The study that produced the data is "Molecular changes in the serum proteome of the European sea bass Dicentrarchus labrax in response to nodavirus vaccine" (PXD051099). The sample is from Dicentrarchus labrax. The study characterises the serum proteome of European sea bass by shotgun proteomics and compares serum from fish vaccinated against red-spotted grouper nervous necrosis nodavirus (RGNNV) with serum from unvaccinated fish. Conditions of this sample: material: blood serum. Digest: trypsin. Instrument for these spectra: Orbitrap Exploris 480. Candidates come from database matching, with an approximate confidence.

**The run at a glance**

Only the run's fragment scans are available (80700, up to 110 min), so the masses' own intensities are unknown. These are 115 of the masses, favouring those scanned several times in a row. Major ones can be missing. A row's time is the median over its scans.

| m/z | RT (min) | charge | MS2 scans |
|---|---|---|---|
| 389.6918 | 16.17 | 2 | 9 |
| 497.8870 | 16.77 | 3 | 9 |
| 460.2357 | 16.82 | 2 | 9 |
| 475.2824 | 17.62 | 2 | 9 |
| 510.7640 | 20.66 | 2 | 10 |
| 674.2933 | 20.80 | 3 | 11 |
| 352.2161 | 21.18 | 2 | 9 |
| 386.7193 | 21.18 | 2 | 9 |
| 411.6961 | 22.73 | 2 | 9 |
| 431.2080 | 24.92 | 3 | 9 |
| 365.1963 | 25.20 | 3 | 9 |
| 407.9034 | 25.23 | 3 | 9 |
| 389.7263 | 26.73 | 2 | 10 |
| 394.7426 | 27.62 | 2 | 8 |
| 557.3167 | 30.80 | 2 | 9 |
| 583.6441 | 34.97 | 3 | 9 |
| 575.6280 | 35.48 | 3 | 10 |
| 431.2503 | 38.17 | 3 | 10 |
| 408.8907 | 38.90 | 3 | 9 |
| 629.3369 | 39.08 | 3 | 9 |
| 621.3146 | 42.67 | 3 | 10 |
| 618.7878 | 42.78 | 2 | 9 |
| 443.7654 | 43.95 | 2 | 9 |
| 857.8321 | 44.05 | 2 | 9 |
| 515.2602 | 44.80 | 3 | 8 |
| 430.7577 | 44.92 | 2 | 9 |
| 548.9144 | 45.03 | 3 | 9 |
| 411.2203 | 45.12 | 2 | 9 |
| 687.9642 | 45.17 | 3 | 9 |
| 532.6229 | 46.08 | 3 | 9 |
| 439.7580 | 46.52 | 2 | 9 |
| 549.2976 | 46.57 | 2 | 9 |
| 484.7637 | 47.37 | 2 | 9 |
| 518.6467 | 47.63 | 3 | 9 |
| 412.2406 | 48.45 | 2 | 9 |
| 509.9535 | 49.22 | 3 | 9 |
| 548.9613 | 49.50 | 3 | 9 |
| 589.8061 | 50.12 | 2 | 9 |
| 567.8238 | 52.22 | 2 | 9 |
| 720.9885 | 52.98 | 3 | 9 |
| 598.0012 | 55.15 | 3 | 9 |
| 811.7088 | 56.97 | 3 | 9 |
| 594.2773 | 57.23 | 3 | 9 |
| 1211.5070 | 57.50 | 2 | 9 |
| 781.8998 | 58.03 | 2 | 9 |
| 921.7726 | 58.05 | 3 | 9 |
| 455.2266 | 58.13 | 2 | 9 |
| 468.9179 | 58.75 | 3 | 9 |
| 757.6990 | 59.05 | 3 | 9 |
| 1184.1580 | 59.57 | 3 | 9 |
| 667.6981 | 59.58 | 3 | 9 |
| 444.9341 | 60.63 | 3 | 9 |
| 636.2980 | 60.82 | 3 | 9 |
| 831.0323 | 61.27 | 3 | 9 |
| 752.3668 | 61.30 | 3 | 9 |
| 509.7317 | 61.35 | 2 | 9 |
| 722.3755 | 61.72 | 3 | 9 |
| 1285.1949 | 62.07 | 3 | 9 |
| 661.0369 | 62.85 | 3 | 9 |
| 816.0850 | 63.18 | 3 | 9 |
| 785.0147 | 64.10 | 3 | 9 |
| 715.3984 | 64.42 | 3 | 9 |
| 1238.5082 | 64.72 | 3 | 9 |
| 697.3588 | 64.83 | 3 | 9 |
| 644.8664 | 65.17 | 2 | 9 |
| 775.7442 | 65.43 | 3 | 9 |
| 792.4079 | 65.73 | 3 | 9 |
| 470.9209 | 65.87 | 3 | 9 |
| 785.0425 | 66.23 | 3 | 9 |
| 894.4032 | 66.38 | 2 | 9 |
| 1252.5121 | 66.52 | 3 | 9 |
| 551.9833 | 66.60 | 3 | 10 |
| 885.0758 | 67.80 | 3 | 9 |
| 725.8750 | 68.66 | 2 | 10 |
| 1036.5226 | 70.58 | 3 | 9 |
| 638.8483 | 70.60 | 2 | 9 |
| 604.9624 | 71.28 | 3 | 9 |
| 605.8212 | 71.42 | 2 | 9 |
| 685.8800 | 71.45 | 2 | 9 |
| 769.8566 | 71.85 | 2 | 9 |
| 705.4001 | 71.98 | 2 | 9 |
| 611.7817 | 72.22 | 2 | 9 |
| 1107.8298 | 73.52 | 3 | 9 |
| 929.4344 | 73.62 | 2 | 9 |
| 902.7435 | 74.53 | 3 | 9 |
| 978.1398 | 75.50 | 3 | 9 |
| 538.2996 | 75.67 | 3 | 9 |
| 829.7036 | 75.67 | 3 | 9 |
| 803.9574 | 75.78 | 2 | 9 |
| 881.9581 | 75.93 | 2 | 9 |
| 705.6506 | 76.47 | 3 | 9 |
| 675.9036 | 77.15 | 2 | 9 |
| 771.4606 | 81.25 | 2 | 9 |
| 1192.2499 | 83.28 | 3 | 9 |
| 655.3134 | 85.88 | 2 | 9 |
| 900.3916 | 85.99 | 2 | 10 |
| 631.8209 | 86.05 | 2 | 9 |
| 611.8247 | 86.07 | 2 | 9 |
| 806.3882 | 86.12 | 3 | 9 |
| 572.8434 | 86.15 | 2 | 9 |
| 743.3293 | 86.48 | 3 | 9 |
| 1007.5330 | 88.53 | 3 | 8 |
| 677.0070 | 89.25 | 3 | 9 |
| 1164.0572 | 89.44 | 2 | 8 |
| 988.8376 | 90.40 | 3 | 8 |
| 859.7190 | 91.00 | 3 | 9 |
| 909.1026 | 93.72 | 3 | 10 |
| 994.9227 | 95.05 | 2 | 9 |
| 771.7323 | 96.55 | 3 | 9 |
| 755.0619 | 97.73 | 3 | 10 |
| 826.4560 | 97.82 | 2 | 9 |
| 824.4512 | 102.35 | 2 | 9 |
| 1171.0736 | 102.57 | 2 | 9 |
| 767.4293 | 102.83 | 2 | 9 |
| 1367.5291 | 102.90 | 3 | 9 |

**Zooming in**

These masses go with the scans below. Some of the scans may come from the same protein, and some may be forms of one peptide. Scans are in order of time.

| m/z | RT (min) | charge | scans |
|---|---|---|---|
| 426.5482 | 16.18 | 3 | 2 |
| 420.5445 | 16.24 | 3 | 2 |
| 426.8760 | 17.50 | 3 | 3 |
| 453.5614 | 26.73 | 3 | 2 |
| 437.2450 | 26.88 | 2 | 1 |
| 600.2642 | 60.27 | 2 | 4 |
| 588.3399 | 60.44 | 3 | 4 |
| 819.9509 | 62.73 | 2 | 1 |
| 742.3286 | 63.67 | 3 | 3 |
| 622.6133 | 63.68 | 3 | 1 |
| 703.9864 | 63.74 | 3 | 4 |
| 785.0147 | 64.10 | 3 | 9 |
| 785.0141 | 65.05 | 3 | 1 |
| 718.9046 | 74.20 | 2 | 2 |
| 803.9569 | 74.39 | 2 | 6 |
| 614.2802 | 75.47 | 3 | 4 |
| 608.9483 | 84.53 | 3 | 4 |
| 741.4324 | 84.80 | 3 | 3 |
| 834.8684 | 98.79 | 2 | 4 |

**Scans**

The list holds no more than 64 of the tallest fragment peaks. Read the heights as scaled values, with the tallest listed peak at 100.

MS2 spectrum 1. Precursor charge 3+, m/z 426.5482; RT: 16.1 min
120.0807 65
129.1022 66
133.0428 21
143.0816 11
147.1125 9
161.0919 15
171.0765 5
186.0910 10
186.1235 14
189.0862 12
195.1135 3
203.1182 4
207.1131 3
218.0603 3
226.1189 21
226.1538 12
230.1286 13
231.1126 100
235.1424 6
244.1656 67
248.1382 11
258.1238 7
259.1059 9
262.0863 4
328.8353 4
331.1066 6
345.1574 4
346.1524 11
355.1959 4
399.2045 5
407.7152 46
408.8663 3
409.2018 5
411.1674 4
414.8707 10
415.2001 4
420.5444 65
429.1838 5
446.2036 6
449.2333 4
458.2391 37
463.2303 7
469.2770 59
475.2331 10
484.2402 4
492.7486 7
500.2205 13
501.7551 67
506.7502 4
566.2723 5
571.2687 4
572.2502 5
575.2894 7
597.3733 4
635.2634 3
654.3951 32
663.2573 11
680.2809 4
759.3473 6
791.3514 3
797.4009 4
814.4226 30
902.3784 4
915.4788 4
Peptide call: QFSTC[Carbamidomethyl]GKPQPK (0.99)
Source protein: trypsin (A0A8C4NXA2)
Labelled peaks:
120.0807: immonium F
129.1022: y1-H2O
133.0428: immonium C(cam)
147.1125: y1
161.0919: int. ST-CO
171.0765: int. ST-H2O
186.1235: int. GK
189.0862: int. ST
218.0603: int. C[Carbamidomethyl]G
226.1189: int. PQ
226.1538: y2-H2O
235.1424: y4^2+
244.1656: y2
248.1382: a2
258.1238: b2-H2O
259.1059: b2-NH3
262.0863: int. TC[Carbamidomethyl]
345.1574: b3-H2O
346.1524: int. C[Carbamidomethyl]GK
355.1959: y3-NH3
399.2045: y7-NH3^2+
407.7152: y7^2+
420.5444: precursor-H2O^3+
446.2036: b4-H2O
449.2333: y8-H2O^2+
458.2391: y8^2+
469.2770: y4
492.7486: y9-H2O^2+
501.7551: y9^2+
566.2723: b10^2+
575.2894: y10^2+
597.3733: y5
654.3951: y6
663.2573: b6-H2O
791.3514: b7-H2O
797.4009: y7-NH3
814.4226: y7
915.4788: y8

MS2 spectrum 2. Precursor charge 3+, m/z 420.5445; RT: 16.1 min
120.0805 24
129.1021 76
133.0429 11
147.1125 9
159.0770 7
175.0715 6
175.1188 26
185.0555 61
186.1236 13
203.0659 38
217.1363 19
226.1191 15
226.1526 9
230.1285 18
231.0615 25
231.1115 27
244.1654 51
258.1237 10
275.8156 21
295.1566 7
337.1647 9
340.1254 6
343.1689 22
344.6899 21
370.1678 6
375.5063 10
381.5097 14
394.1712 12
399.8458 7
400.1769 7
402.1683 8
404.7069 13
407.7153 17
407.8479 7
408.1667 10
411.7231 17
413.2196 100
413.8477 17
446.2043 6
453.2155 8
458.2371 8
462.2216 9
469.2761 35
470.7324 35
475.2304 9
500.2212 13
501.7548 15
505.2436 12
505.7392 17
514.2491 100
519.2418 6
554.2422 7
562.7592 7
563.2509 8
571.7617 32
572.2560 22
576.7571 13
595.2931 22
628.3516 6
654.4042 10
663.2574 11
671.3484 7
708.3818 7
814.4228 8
Against scan 1, the neutral mass is about 18.01 Da lighter. The peaks in common include scan 1's y1, y2, y4, y7, y7^2+ and y8^2+.
Peptide call: QFS[Dehydrated]TC[Carbamidomethyl]GKPQPK (0.55); alternatively QFST[Dehydrated]C[Carbamidomethyl]GKPQPK (0.10)
Same sequence; the site is what is uncertain.
Source protein: trypsin (A0A8C4NXA2), if the peptide is right
Labelled peaks, taking the likeliest candidate:
120.0805: immonium F
129.1021: y1-H2O
133.0429: immonium C(cam)
147.1125: y1
226.1526: y2-H2O
244.1654: y2
258.1237: b2-H2O
407.7153: y7^2+
446.2043: b4
458.2371: y8^2+
469.2761: y4
500.2212: b9-NH3^2+
663.2574: b6
814.4228: y7

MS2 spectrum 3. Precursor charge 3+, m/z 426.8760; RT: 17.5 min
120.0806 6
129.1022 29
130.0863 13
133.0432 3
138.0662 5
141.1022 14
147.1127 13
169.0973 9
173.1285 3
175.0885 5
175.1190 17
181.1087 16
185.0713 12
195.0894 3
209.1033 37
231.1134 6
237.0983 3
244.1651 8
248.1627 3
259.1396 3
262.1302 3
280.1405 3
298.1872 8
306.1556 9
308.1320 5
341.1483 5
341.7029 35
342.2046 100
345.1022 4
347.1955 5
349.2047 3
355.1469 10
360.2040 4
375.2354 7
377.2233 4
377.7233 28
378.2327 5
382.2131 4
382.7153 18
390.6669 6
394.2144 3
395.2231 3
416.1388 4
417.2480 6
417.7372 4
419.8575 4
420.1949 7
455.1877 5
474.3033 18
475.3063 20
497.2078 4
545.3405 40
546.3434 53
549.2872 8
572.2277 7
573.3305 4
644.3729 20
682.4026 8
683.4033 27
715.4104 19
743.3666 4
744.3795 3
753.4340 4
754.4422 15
Peptide call: unidentified

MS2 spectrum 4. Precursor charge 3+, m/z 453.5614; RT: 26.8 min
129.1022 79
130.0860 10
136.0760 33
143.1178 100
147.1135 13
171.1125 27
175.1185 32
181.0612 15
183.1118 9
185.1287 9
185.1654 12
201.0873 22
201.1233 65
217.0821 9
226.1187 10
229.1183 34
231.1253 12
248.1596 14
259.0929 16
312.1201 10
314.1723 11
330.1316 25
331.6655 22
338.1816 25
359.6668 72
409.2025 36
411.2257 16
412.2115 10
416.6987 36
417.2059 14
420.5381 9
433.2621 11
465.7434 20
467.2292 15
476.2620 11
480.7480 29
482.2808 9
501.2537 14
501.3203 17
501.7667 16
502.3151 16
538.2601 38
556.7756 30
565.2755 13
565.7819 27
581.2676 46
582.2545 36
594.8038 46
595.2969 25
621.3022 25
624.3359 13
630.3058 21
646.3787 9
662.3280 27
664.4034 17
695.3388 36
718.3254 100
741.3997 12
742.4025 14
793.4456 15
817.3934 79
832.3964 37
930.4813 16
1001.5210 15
Peptide call: VEEAIVHENYR (0.99)
Source protein: trypsin (A0A8C4NXA2)
Labelled peaks:
136.0760: immonium Y
175.1185: y1
185.1287: int. AI
201.0873: int. EA
201.1233: a2
229.1183: b2
259.0929: int. EE
312.1201: int. EEA-H2O
314.1723: int. EAI
330.1316: int. EEA
338.1816: y2
359.6668: y5^2+
409.2025: y6^2+
420.5381: y10^3+
465.7434: y7^2+
556.7756: y9-H2O^2+
565.7819: y9^2+
581.2676: y4
621.3022: y10-H2O^2+
630.3058: y10^2+
718.3254: y5
817.3934: y6
930.4813: y7
1001.5210: y8

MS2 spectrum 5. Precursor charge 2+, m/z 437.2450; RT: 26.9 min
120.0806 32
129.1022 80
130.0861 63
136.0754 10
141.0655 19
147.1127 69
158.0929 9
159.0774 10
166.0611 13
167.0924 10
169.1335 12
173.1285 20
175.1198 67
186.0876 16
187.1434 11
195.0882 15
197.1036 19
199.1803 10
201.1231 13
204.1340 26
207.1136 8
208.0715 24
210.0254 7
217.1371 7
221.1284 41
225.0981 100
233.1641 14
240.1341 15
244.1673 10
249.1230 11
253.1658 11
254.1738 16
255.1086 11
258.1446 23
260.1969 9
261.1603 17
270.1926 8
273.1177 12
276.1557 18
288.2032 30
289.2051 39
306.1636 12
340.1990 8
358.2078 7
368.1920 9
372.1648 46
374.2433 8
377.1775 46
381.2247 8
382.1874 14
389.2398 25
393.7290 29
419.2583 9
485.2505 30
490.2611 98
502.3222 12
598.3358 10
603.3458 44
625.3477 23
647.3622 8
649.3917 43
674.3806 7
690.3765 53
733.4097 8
Peptide call: SHFILEK (0.99)
Source protein: trypsin (A0A8C4NXA2)
Labelled peaks:
120.0806: immonium F
129.1022: y1-H2O
130.0861: y1-NH3
147.1127: y1
197.1036: a2
225.0981: b2
258.1446: y2-H2O
276.1557: y2
372.1648: b3
374.2433: int. FIL
389.2398: y3
393.7290: y6^2+
485.2505: b4
502.3222: y4
598.3358: b5
649.3917: y5

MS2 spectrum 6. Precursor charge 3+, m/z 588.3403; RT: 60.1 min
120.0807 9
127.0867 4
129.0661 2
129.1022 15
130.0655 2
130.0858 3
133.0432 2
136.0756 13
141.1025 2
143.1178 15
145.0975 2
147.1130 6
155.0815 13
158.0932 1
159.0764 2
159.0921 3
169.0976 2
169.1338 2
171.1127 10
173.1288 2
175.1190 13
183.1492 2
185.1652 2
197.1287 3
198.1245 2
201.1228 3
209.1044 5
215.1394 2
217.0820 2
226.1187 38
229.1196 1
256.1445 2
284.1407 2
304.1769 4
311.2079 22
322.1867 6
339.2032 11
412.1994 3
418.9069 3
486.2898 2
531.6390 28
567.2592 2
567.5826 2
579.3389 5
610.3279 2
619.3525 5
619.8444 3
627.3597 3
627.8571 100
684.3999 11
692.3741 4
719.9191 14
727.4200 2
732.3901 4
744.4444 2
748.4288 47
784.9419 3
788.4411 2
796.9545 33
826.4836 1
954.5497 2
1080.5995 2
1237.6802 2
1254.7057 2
Peptide call: VAPGAIPWQVSVQVRR (0.99)
Source protein: trypsin (A0A8C4NXA2)
Labelled peaks:
127.0867: int. PG-CO
129.0661: int. GA
141.1025: int. AP-CO
143.1178: a2
155.0815: int. PG
158.0932: y1-NH3
159.0921: immonium W
169.0976: int. AP
171.1127: b2
175.1190: y1
226.1187: int. APG
256.1445: int. PW-CO
284.1407: int. PW
339.2032: int. PGAI
412.1994: int. PWQ
486.2898: y8^2+
531.6390: y14^3+
627.8571: y10^2+
684.3999: y11^2+
719.9191: y12^2+
727.4200: y6-NH3
744.4444: y6
748.4288: y13^2+
788.4411: y14-NH3^2+
796.9545: y14^2+
826.4836: y7-NH3
954.5497: y8-NH3
1237.6802: y10-NH3
1254.7057: y10

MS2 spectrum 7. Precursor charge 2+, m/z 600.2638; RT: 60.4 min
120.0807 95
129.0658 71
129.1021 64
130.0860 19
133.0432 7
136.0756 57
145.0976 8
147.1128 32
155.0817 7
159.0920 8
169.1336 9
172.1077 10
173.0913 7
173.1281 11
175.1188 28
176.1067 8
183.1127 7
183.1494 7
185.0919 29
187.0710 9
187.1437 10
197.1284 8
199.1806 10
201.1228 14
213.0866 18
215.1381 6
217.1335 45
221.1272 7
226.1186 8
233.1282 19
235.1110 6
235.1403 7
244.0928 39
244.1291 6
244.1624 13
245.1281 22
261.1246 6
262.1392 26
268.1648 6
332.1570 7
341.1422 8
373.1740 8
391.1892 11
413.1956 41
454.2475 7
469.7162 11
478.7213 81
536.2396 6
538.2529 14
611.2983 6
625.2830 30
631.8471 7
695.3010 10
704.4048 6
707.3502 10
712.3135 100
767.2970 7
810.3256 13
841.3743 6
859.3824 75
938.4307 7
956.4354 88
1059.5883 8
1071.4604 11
Peptide call: GADPFSSFEDK (0.99)
Source protein: trypsin (A0A8C4NXA2)
Labelled peaks:
120.0807: immonium F
129.0658: b2
129.1021: y1-H2O
130.0860: y1-NH3
147.1128: y1
185.0919: int. DP-CO
187.0710: int. AD
213.0866: int. DP
217.1335: int. PF-CO
244.0928: b3
244.1291: y2-H2O
245.1281: int. PF
262.1392: y2
341.1422: b4
373.1740: y3-H2O
469.7162: y8-H2O^2+
478.7213: y8^2+
536.2396: y9^2+
538.2529: y4
625.2830: y5
695.3010: int. PFSSFE
712.3135: y6
841.3743: y7-H2O
859.3824: y7
938.4307: y8-H2O
956.4354: y8
1071.4604: y9

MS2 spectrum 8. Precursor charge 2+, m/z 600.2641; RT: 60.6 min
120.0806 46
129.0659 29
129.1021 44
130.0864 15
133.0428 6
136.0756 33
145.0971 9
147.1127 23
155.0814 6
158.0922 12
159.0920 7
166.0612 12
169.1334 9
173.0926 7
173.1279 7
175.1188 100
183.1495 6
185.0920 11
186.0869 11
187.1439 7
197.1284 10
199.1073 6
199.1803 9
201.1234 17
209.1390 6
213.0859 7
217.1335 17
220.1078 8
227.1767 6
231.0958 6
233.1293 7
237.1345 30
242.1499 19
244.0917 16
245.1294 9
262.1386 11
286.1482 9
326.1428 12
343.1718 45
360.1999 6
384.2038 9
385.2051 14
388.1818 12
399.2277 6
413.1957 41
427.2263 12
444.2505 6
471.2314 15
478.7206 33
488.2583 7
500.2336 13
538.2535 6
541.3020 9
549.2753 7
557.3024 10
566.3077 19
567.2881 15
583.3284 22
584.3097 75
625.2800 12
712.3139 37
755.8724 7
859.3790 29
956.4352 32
Same precursor as scan 7 and at about the same time. Shared peaks include that scan's y1, y2, y4, y5, y6, y7, y8 and y8^2+.
Peptide call: GADPFSSFEDK (0.99)
Source protein: trypsin (A0A8C4NXA2)
Labelled peaks:
120.0806: immonium F
129.0659: b2
129.1021: y1-H2O
130.0864: y1-NH3
147.1127: y1
244.0917: b3
262.1386: y2
478.7206: y8^2+
538.2535: y4
625.2800: y5
712.3139: y6
859.3790: y7
956.4352: y8

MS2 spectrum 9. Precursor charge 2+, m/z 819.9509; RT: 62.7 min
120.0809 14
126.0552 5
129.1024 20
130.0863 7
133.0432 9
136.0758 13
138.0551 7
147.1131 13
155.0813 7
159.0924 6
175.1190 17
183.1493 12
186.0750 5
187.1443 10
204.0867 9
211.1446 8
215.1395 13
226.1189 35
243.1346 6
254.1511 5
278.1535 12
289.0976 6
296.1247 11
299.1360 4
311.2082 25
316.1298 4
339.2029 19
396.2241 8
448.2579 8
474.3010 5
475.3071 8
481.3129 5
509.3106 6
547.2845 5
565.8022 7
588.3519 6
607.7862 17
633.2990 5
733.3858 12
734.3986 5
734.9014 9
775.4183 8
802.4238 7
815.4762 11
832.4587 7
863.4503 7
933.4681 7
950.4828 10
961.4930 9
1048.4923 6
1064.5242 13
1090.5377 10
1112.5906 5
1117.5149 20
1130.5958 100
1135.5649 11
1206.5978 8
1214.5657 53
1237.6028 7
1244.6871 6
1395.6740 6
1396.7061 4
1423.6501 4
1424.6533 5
Peptide call: VAPGAIPW[Dioxidation]QVSVQVR (0.40)
Source protein: trypsin (A0A8C4NXA2), if the peptide is right
Labelled peaks:
159.0924: immonium W
175.1190: y1
226.1189: int. APG
339.2029: int. PGAI
396.2241: b5
481.3129: a6
509.3106: b6
565.8022: y9^2+
588.3519: y5
734.9014: y13^2+
815.4762: y7
1112.5906: y9-H2O
1130.5958: y9

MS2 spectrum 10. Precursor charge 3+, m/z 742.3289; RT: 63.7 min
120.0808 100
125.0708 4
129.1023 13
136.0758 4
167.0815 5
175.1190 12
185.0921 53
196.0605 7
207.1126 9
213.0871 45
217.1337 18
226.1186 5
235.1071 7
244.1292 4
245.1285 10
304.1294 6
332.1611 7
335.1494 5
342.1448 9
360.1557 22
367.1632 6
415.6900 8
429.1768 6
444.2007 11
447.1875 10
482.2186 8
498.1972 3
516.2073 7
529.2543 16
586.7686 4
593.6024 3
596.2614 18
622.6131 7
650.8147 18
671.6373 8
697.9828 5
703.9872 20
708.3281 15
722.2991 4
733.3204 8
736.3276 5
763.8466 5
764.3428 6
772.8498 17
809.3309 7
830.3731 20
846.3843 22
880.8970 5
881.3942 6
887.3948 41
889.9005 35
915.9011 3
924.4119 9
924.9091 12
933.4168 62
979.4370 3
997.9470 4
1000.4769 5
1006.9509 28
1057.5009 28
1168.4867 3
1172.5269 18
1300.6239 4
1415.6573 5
Peptide call: DPFSSFEDKDGLGPHNFC[Carbamidomethyl]R (0.99)
Source protein: trypsin (A0A8C4NXA2)
Labelled peaks:
120.0808: immonium F
175.1190: y1
185.0921: a2
207.1126: int. FS-CO
213.0871: b2
217.1337: int. PF-CO
235.1071: int. FS
244.1292: int. DK
245.1285: int. PF
332.1611: a3
335.1494: y2
342.1448: b3-H2O
360.1557: b3
367.1632: y5^2+
415.6900: y6^2+
429.1768: b4-H2O
444.2007: y7^2+
447.1875: b4
482.2186: y3
516.2073: b5-H2O
529.2543: y9^2+
586.7686: y10^2+
596.2614: y4
622.6131: y16^3+
650.8147: y11^2+
671.6373: y17^3+
703.9872: y18^3+
708.3281: y12^2+
733.3204: y5
736.3276: precursor-H2O^3+
763.8466: y13-H2O^2+
764.3428: y13-NH3^2+
772.8498: y13^2+
830.3731: y6
846.3843: y14^2+
880.8970: y15-H2O^2+
881.3942: y15-NH3^2+
887.3948: y7
889.9005: y15^2+
924.4119: y16-H2O^2+
924.9091: y16-NH3^2+
933.4168: y16^2+
997.9470: y17-H2O^2+
1000.4769: y8
1006.9509: y17^2+
1057.5009: y9
1168.4867: b10
1172.5269: y10
1300.6239: y11
1415.6573: y12

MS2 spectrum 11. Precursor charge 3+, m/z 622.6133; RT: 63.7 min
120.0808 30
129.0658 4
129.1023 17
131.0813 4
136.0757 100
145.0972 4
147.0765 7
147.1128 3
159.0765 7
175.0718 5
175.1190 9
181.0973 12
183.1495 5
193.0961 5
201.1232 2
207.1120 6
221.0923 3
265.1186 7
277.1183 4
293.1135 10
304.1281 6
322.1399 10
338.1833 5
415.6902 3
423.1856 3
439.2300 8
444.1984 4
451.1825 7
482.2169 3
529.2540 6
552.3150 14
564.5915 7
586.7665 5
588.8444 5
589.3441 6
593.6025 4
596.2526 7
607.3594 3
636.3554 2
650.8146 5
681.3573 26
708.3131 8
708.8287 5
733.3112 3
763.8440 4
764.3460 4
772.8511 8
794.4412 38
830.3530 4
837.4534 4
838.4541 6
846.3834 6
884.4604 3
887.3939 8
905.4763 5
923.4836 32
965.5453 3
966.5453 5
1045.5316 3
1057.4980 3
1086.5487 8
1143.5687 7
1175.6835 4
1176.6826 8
Compared with scan 10, the neutral mass is about 359.15 Da lighter. Recurring here: that scan's y7, y7^2+, y9, y9^2+, y10^2+, y11^2+, y13^2+ and y14^2+.
Peptide call: SSFEDKDGLGPHNFC[Carbamidomethyl]R (0.99)
Source protein: trypsin (A0A8C4NXA2)
Labelled peaks:
120.0808: immonium F
147.0765: a2
175.0718: b2
175.1190: y1
304.1281: b3-H2O
322.1399: b3
415.6902: y6^2+
423.1856: a4
444.1984: y7^2+
451.1825: b4
482.2169: y3
529.2540: y9^2+
564.5915: y14^3+
586.7665: y10^2+
593.6025: y15^3+
650.8146: y11^2+
763.8440: y13-H2O^2+
764.3460: y13-H2O^2+ isotope
772.8511: y13^2+
846.3834: y14^2+
887.3939: y7
1057.4980: y9

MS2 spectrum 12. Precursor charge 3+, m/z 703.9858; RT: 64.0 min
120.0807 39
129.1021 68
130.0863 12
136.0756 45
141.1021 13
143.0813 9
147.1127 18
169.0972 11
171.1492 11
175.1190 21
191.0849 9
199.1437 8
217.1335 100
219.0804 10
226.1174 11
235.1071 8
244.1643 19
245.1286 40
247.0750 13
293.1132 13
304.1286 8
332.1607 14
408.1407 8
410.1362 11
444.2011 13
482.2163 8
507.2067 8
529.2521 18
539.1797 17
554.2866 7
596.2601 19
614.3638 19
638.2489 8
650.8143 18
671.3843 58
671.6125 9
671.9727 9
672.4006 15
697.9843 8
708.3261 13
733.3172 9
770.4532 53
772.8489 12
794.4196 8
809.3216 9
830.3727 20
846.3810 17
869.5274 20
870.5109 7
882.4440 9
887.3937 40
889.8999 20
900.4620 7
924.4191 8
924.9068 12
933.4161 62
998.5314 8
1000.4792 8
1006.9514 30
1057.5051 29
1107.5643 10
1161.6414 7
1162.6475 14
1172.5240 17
Compared with scan 10, the neutral mass is about 115.03 Da lighter. The peaks in common include scan 10's y10, y11^2+, y12^2+, y13^2+, y14^2+, y15^2+, y16^2+ and y17^2+. Moved by the same mass: that scan's b3 to 245.1286 (b2 here), b4 to 332.1607 (b3 here).
Peptide call: PFSSFEDKDGLGPHNFC[Carbamidomethyl]R (0.99)
Source protein: trypsin (A0A8C4NXA2)
Labelled peaks:
120.0807: immonium F
175.1190: y1
217.1335: a2
235.1071: int. FS
245.1286: b2
332.1607: b3
444.2011: y7^2+
482.2163: y3
529.2521: y9^2+
596.2601: y4
650.8143: y11^2+
697.9843: precursor-H2O^3+
708.3261: y12^2+
733.3172: y5
772.8489: y13^2+
830.3727: y6
846.3810: y14^2+
887.3937: y7
889.8999: y15^2+
924.9068: y16-NH3^2+
933.4161: y16^2+
1000.4792: y8
1006.9514: y17^2+
1057.5051: y9
1172.5240: y10

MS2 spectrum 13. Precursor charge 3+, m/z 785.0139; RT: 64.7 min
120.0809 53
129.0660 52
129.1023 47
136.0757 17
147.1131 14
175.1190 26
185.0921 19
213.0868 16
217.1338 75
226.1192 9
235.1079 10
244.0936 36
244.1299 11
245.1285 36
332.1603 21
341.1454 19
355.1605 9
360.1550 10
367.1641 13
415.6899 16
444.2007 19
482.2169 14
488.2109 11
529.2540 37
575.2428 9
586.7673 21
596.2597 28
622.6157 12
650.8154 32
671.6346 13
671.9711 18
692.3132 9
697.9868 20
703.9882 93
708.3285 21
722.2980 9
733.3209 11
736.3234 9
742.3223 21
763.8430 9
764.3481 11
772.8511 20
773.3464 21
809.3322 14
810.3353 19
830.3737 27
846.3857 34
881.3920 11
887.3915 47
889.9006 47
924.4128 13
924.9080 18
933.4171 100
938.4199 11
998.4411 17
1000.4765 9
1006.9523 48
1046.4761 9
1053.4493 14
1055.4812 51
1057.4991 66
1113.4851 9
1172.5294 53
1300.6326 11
Relative to scan 10, the neutral mass is about 128.06 Da heavier. Shared peaks include that scan's y11^2+, y12^2+, y13^2+, y14^2+, y15^2+, y16^2+, y17^2+ and y18^3+. Moved by the same mass: scan 10's b2 to 341.1454 (b4 here), b3 to 488.2109 (b5 here), b4 to 575.2428 (b6 here).
Peptide call: GADPFSSFEDKDGLGPHNFC[Carbamidomethyl]R (0.99)
Source protein: trypsin (A0A8C4NXA2)
Labelled peaks:
120.0809: immonium F
129.0660: b2
175.1190: y1
185.0921: int. DP-CO
213.0868: int. DP
217.1338: int. PF-CO
235.1079: int. FS
244.0936: b3
244.1299: int. DK
245.1285: int. PF
332.1603: int. PFS
341.1454: b4
360.1550: int. DPF
367.1641: y5^2+
415.6899: y6^2+
444.2007: y7^2+
482.2169: y3
488.2109: b5
529.2540: y9^2+
575.2428: b6
586.7673: y10^2+
596.2597: y4
650.8154: y11^2+
703.9882: y18^3+
708.3285: y12^2+
733.3209: y5
763.8430: y13-H2O^2+
764.3481: y13-H2O^2+ isotope
772.8511: y13^2+
773.3464: y13^2+ isotope
830.3737: y6
846.3857: y14^2+
881.3920: y15-NH3^2+
887.3915: y7
889.9006: y15^2+
924.4128: y16-H2O^2+
924.9080: y16-NH3^2+
933.4171: y16^2+
998.4411: y17-NH3^2+
1000.4765: y8
1006.9523: y17^2+
1046.4761: y18-H2O^2+
1055.4812: y18^2+
1057.4991: y9
1172.5294: y10
1300.6326: y11

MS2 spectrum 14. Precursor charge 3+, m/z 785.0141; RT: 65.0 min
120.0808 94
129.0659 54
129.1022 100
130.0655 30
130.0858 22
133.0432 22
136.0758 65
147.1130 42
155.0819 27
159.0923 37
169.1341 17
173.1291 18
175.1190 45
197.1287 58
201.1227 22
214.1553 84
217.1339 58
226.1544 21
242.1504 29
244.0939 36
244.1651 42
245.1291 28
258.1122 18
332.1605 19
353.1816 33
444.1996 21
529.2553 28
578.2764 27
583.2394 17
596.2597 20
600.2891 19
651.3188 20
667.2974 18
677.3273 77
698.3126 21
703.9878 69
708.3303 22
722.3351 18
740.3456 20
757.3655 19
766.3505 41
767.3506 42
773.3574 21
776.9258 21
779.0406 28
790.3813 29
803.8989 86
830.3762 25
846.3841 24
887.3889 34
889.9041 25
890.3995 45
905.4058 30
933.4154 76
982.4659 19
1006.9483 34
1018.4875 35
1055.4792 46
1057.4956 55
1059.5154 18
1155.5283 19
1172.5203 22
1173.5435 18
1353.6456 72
The same precursor as scan 13 and at about the same time. Recurring here: that scan's y10, y12^2+, y14^2+, y15^2+, y16^2+, y17^2+, y18^2+ and y18^3+.
Peptide call: GADPFSSFEDKDGLGPHNFC[Carbamidomethyl]R (0.99)
Source protein: trypsin (A0A8C4NXA2)
Labelled peaks:
120.0808: immonium F
129.0659: b2
133.0432: immonium C(cam)
175.1190: y1
244.0939: b3
332.1605: int. PFS
444.1996: y7^2+
529.2553: y9^2+
596.2597: y4
703.9878: y18^3+
708.3303: y12^2+
830.3762: y6
846.3841: y14^2+
887.3889: y7
889.9041: y15^2+
890.3995: y15^2+ isotope
933.4154: y16^2+
1006.9483: y17^2+
1055.4792: y18^2+
1057.4956: y9
1172.5203: y10
Likely co-fragmented peptide: QIQDDFPGVPTHLDSAVEC[Carbamidomethyl]PK (3+, m/z 785.04): y1 147.1130, b2 242.1504, y2 244.1651, y7 790.3813, y8 905.4058, y9 1018.4875, y12 1353.6456

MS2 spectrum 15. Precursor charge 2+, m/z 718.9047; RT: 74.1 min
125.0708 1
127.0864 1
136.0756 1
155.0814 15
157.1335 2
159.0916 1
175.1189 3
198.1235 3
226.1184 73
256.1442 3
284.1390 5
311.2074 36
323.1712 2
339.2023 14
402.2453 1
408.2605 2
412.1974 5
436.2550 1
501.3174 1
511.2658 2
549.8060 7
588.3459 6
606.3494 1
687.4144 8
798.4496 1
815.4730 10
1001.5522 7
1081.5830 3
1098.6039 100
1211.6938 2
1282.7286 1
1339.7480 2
Peptide call: PGAIPWQVSVQVR (0.99)
Source protein: trypsin (A0A8C4NXA2)
Labelled peaks:
127.0864: a2
155.0814: b2
159.0916: immonium W
175.1189: y1
198.1235: a3
226.1184: b3
256.1442: int. PW-CO
284.1390: int. PW
311.2074: a4
339.2023: b4
402.2453: y3
408.2605: a5
412.1974: int. PWQ
436.2550: b5
501.3174: y4
511.2658: int. PWQV
549.8060: y9^2+
588.3459: y5
606.3494: y10^2+
687.4144: y6
798.4496: y7-NH3
815.4730: y7
1001.5522: y8
1081.5830: y9-NH3
1098.6039: y9
1211.6938: y10
1282.7286: y11
1339.7480: y12

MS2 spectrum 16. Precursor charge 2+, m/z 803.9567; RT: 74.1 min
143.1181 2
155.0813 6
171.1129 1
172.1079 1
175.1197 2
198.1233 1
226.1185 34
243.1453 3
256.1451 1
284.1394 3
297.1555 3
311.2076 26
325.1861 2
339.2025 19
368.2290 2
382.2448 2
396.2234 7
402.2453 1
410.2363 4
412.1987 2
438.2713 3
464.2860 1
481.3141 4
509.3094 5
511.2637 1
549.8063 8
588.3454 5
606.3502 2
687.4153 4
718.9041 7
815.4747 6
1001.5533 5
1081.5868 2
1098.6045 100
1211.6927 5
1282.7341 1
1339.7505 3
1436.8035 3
Relative to scan 6, the neutral mass is about 156.10 Da lighter. The peaks in common include that scan's b2 and y1. Moved by the same mass, divided by the ion's charge: scan 6's y6 to 588.3454 (y5 here), y10 to 1098.6045 (y9 here), y10^2+ to 549.8063 (y9^2+ here), y14^2+ to 718.9041 (y13^2+ here).
Peptide call: VAPGAIPWQVSVQVR (0.99)
Source protein: trypsin (A0A8C4NXA2)
Labelled peaks:
143.1181: a2
155.0813: int. PG
171.1129: b2
175.1197: y1
226.1185: int. APG
256.1451: int. PW-CO
284.1394: int. PW
297.1555: int. APGA
325.1861: b4
339.2025: int. PGAI
368.2290: a5
396.2234: b5
402.2453: y3
412.1987: int. PWQ
481.3141: a6
509.3094: b6
511.2637: int. PWQV
549.8063: y9^2+
588.3454: y5
687.4153: y6
718.9041: y13^2+
815.4747: y7
1001.5533: y8
1081.5868: y9-NH3
1098.6045: y9
1211.6927: y10
1282.7341: y11
1339.7505: y12
1436.8035: y13

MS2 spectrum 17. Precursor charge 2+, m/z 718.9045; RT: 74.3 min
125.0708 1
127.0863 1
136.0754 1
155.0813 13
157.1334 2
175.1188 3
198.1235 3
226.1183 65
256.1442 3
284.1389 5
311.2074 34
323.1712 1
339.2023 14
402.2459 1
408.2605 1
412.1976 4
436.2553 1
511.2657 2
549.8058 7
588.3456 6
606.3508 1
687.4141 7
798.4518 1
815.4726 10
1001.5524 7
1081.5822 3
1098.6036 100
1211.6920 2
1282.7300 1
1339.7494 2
The same precursor as scan 15 and at about the same time. Recurring here: that scan's y7, y8, y9, y9^2+, y10, y10^2+, y11 and y12.
Peptide call: PGAIPWQVSVQVR (0.99)
Source protein: trypsin (A0A8C4NXA2)
Labelled peaks:
127.0863: a2
155.0813: b2
175.1188: y1
198.1235: a3
226.1183: b3
256.1442: int. PW-CO
284.1389: int. PW
311.2074: a4
339.2023: b4
402.2459: y3
408.2605: a5
412.1976: int. PWQ
436.2553: b5
511.2657: int. PWQV
549.8058: y9^2+
588.3456: y5
606.3508: y10^2+
687.4141: y6
798.4518: y7-NH3
815.4726: y7
1001.5524: y8
1081.5822: y9-NH3
1098.6036: y9
1211.6920: y10
1282.7300: y11
1339.7494: y12

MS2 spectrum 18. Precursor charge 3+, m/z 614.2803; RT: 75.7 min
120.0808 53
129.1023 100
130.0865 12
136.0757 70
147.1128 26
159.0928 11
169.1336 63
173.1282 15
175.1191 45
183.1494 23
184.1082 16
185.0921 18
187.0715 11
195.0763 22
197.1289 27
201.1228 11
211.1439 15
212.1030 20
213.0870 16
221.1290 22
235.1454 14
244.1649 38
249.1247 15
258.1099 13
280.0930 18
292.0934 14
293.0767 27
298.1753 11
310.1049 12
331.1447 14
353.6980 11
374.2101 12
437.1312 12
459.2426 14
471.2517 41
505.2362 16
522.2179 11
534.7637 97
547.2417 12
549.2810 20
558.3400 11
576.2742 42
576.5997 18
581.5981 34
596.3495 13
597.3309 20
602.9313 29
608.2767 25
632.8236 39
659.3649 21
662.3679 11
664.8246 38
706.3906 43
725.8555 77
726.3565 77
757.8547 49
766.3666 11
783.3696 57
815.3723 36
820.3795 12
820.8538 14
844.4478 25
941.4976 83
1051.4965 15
Peptide call: NPDGELM[Oxidation]PWC[Carbamidomethyl]FFRR (0.90)
Source protein: trypsin (A0A8C4NXA2)
Labelled peaks:
120.0808: immonium F
159.0928: immonium W
175.1191: y1
184.1082: a2
195.0763: b2-NH3
212.1030: b2
310.1049: b3-NH3
534.7637: y7^2+
608.2767: y8^2+
632.8236: y9-CH4SO^2+
664.8246: y9^2+
725.8555: y11-CH4SO^2+
726.3565: y11-CH4SO^2+ isotope
757.8547: y11^2+
783.3696: y12-CH4SO^2+
815.3723: y12^2+
1051.4965: y7-NH3

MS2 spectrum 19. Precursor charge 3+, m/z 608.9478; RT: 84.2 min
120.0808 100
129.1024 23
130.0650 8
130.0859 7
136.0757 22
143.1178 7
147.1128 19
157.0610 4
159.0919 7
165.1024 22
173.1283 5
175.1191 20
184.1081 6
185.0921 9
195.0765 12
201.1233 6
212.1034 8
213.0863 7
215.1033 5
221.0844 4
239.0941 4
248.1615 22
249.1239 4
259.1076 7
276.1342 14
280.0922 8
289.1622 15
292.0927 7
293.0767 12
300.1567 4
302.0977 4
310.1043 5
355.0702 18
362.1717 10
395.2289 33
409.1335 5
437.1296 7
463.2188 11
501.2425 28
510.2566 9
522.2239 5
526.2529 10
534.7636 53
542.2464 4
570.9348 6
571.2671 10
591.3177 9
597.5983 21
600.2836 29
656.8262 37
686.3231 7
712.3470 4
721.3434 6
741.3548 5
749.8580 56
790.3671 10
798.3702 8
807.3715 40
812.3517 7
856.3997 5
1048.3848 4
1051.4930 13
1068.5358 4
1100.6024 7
Against scan 18, the neutral mass is about 16.00 Da lighter. Recurring here: scan 18's b2, y1 and y7^2+. Shifted by that mass, divided by the ion's charge: that scan's y8^2+ to 600.2836, y9^2+ to 656.8262, y11^2+ to 749.8580, y12^2+ to 807.3715.
Peptide call: NPDGELMPWC[Carbamidomethyl]FFRR (0.99)
Source protein: trypsin (A0A8C4NXA2)
Labelled peaks:
120.0808: immonium F
159.0919: immonium W
175.1191: y1
184.1081: a2
185.0921: int. PD-CO
195.0765: b2-NH3
212.1034: b2
213.0863: int. PD
300.1567: int. GEL
302.0977: int. DGE
310.1043: b3-NH3
526.2529: y7-NH3^2+
534.7636: y7^2+
570.9348: y13^3+
571.2671: y13^3+ isotope
600.2836: y8^2+
656.8262: y9^2+
712.3470: y10-H2O^2+
721.3434: y10^2+
749.8580: y11^2+
798.3702: y12-H2O^2+
807.3715: y12^2+
1051.4930: y7-NH3

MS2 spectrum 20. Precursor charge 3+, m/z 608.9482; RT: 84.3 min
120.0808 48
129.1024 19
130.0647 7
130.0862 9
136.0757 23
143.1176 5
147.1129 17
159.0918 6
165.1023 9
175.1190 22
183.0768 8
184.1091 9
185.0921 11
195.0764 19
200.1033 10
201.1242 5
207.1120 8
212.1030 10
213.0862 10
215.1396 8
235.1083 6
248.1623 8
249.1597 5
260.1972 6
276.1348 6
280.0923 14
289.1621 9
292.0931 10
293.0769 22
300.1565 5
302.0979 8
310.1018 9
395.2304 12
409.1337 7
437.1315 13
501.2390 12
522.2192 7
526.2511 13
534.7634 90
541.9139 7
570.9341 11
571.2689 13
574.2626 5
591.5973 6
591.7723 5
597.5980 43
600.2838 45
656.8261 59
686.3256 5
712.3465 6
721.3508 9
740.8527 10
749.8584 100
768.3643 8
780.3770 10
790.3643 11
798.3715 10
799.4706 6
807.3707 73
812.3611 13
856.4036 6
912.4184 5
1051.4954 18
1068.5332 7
The same precursor as scan 19 and at about the same time. The peaks in common include that scan's y1, y7^2+, y8^2+, y9^2+, y10^2+, y11^2+, y12^2+ and y13^3+.
Peptide call: NPDGELMPWC[Carbamidomethyl]FFRR (0.99)
Source protein: trypsin (A0A8C4NXA2)
Labelled peaks:
120.0808: immonium F
159.0918: immonium W
175.1190: y1
184.1091: a2
185.0921: int. PD-CO
195.0764: b2-NH3
212.1030: b2
213.0862: int. PD
300.1565: int. GEL
302.0979: int. DGE
310.1018: b3-NH3
526.2511: y7-NH3^2+
534.7634: y7^2+
570.9341: y13^3+
571.2689: y13^3+ isotope
591.7723: y8-NH3^2+
600.2838: y8^2+
656.8261: y9^2+
712.3465: y10-H2O^2+
721.3508: y10^2+
740.8527: y11-H2O^2+
749.8584: y11^2+
768.3643: y5-NH3
798.3715: y12-H2O^2+
807.3707: y12^2+
1051.4954: y7-NH3

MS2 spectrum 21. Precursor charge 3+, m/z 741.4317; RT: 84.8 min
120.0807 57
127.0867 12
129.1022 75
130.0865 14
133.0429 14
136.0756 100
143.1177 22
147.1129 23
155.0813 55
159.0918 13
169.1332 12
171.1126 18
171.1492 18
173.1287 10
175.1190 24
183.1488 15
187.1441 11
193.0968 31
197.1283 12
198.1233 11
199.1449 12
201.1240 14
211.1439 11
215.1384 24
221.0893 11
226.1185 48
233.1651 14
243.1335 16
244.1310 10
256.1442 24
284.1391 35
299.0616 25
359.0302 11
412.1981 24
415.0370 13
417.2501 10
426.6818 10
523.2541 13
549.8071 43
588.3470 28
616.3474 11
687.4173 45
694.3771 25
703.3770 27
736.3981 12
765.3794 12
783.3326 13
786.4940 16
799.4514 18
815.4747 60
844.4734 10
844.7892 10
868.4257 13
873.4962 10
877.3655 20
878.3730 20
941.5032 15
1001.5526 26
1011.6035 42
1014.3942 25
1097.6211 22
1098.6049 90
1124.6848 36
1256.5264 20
Against scan 16, the neutral mass is about 615.37 Da heavier. The peaks in common include scan 16's y1, y5, y6, y7, y8, y9 and y9^2+. Moved by the same mass: scan 16's b2 to 786.4940 (b8 here), b5 to 1011.6035 (b11 here), b6 to 1124.6848 (b12 here).
Peptide call: IFGGLKVAPGAIPWQVSVQVR (0.90)
Source protein: trypsin (A0A8C4NXA2)
Labelled peaks:
120.0807: immonium F
159.0918: immonium W
175.1190: y1
226.1185: int. APG
233.1651: a2
412.1981: int. PWQ
549.8071: y9^2+
588.3470: y5
687.4173: y6
786.4940: b8
815.4747: y7
1001.5526: y8
1011.6035: b11
1098.6049: y9
1124.6848: b12

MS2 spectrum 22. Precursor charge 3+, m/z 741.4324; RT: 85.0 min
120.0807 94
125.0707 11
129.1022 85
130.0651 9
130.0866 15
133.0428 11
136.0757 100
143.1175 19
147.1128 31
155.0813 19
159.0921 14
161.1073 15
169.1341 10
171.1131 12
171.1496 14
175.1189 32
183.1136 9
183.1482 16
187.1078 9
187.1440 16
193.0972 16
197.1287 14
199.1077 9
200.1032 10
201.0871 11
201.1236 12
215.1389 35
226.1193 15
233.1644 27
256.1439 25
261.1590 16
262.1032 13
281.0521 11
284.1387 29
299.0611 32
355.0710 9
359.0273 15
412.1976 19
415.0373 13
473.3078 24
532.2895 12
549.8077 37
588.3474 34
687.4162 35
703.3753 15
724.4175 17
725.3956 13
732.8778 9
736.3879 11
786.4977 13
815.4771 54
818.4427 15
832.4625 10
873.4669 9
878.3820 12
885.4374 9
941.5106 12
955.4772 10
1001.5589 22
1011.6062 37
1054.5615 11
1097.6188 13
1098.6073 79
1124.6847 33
The same precursor as scan 21 and at about the same time. The peaks in common include that scan's b12, y1, y5, y6, y7, y8, y9 and y9^2+.
Peptide call: IFGGLKVAPGAIPWQVSVQVR (0.90)
Source protein: trypsin (A0A8C4NXA2)
Labelled peaks:
120.0807: immonium F
159.0921: immonium W
175.1189: y1
226.1193: int. APG
233.1644: a2
261.1590: b2
412.1976: int. PWQ
549.8077: y9^2+
588.3474: y5
687.4162: y6
786.4977: b8
815.4771: y7
1001.5589: y8
1011.6062: b11
1098.6073: y9
1124.6847: b12

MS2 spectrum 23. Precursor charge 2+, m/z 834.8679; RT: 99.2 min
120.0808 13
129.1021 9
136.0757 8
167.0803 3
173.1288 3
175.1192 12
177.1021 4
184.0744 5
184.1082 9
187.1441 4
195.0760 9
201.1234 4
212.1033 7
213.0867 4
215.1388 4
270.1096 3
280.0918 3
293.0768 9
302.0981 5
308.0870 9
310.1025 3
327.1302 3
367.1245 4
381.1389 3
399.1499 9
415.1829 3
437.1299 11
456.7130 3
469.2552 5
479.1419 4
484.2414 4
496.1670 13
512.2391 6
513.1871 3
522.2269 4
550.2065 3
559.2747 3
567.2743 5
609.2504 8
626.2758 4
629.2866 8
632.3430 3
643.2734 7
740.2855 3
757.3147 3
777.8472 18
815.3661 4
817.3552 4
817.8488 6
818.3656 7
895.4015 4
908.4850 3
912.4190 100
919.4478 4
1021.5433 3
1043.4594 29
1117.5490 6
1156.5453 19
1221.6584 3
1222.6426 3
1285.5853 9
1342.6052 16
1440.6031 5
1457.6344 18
Relative to scan 19, this peptide measures about 156.10 Da lighter. Shared peaks include that scan's b2 and y1. Shifted by that mass, divided by the ion's charge: scan 19's y7^2+ to 456.7130 (y6^2+ here).
Peptide call: NPDGELMPWC[Carbamidomethyl]FFR (0.99)
Source protein: trypsin (A0A8C4NXA2)
Labelled peaks:
120.0808: immonium F
175.1192: y1
184.1082: a2
195.0760: b2-NH3
212.1033: b2
213.0867: int. PD
270.1096: int. PDG
302.0981: int. DGE
310.1025: b3-NH3
327.1302: b3
367.1245: b4-NH3
399.1499: int. PDGE
415.1829: int. MPW
456.7130: y6^2+
469.2552: y3
496.1670: b5-NH3
512.2391: int. PDGEL
609.2504: b6-NH3
626.2758: b6
629.2866: y4
643.2734: int. PDGELM
740.2855: b7-NH3
757.3147: b7
777.8472: y12^2+
815.3661: y5
912.4190: y6
1043.4594: y7
1156.5453: y8
1285.5853: y9
1342.6052: y10
1440.6031: y11-NH3
1457.6344: y11

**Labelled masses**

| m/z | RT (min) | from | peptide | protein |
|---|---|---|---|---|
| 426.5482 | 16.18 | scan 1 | QFSTC[Carbamidomethyl]GKPQPK | trypsin (A0A8C4NXA2) |
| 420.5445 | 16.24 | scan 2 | QFS[Dehydrated]TC[Carbamidomethyl]GKPQPK (uncertain) | trypsin (A0A8C4NXA2), if the peptide is right |
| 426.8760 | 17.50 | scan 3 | unassigned | - |
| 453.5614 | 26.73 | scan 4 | VEEAIVHENYR | trypsin (A0A8C4NXA2) |
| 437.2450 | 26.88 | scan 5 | SHFILEK | trypsin (A0A8C4NXA2) |
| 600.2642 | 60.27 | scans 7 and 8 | GADPFSSFEDK | trypsin (A0A8C4NXA2) |
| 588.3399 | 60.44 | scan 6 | VAPGAIPWQVSVQVRR | trypsin (A0A8C4NXA2) |
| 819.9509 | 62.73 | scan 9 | VAPGAIPW[Dioxidation]QVSVQVR (only a guess) | trypsin (A0A8C4NXA2), if the peptide is right |
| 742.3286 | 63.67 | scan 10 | DPFSSFEDKDGLGPHNFC[Carbamidomethyl]R | trypsin (A0A8C4NXA2) |
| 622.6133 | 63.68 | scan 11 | SSFEDKDGLGPHNFC[Carbamidomethyl]R | trypsin (A0A8C4NXA2) |
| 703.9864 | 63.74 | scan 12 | PFSSFEDKDGLGPHNFC[Carbamidomethyl]R | trypsin (A0A8C4NXA2) |
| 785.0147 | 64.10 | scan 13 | GADPFSSFEDKDGLGPHNFC[Carbamidomethyl]R | trypsin (A0A8C4NXA2) |
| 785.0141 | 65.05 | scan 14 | GADPFSSFEDKDGLGPHNFC[Carbamidomethyl]R | trypsin (A0A8C4NXA2) |
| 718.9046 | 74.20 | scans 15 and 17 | PGAIPWQVSVQVR | trypsin (A0A8C4NXA2) |
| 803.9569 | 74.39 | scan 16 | VAPGAIPWQVSVQVR | trypsin (A0A8C4NXA2) |
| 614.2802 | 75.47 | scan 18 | NPDGELM[Oxidation]PWC[Carbamidomethyl]FFRR | trypsin (A0A8C4NXA2) |
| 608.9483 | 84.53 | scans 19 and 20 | NPDGELMPWC[Carbamidomethyl]FFRR | trypsin (A0A8C4NXA2) |
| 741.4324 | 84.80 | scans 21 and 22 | IFGGLKVAPGAIPWQVSVQVR | trypsin (A0A8C4NXA2) |
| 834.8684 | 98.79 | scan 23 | NPDGELMPWC[Carbamidomethyl]FFR | trypsin (A0A8C4NXA2) |

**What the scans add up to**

- Scans 1, 4, 5, 6, 7, 8, 10, 11, 12, 13, 14, 15, 16, 17, 18, 19, 20, 21, 22 and 23: 14 peptides of trypsin (A0A8C4NXA2). These scans cover residues 207-248, 318-328, 334-355 and 410-420 of its 579 residues. Scans 2 and 9 may belong here too.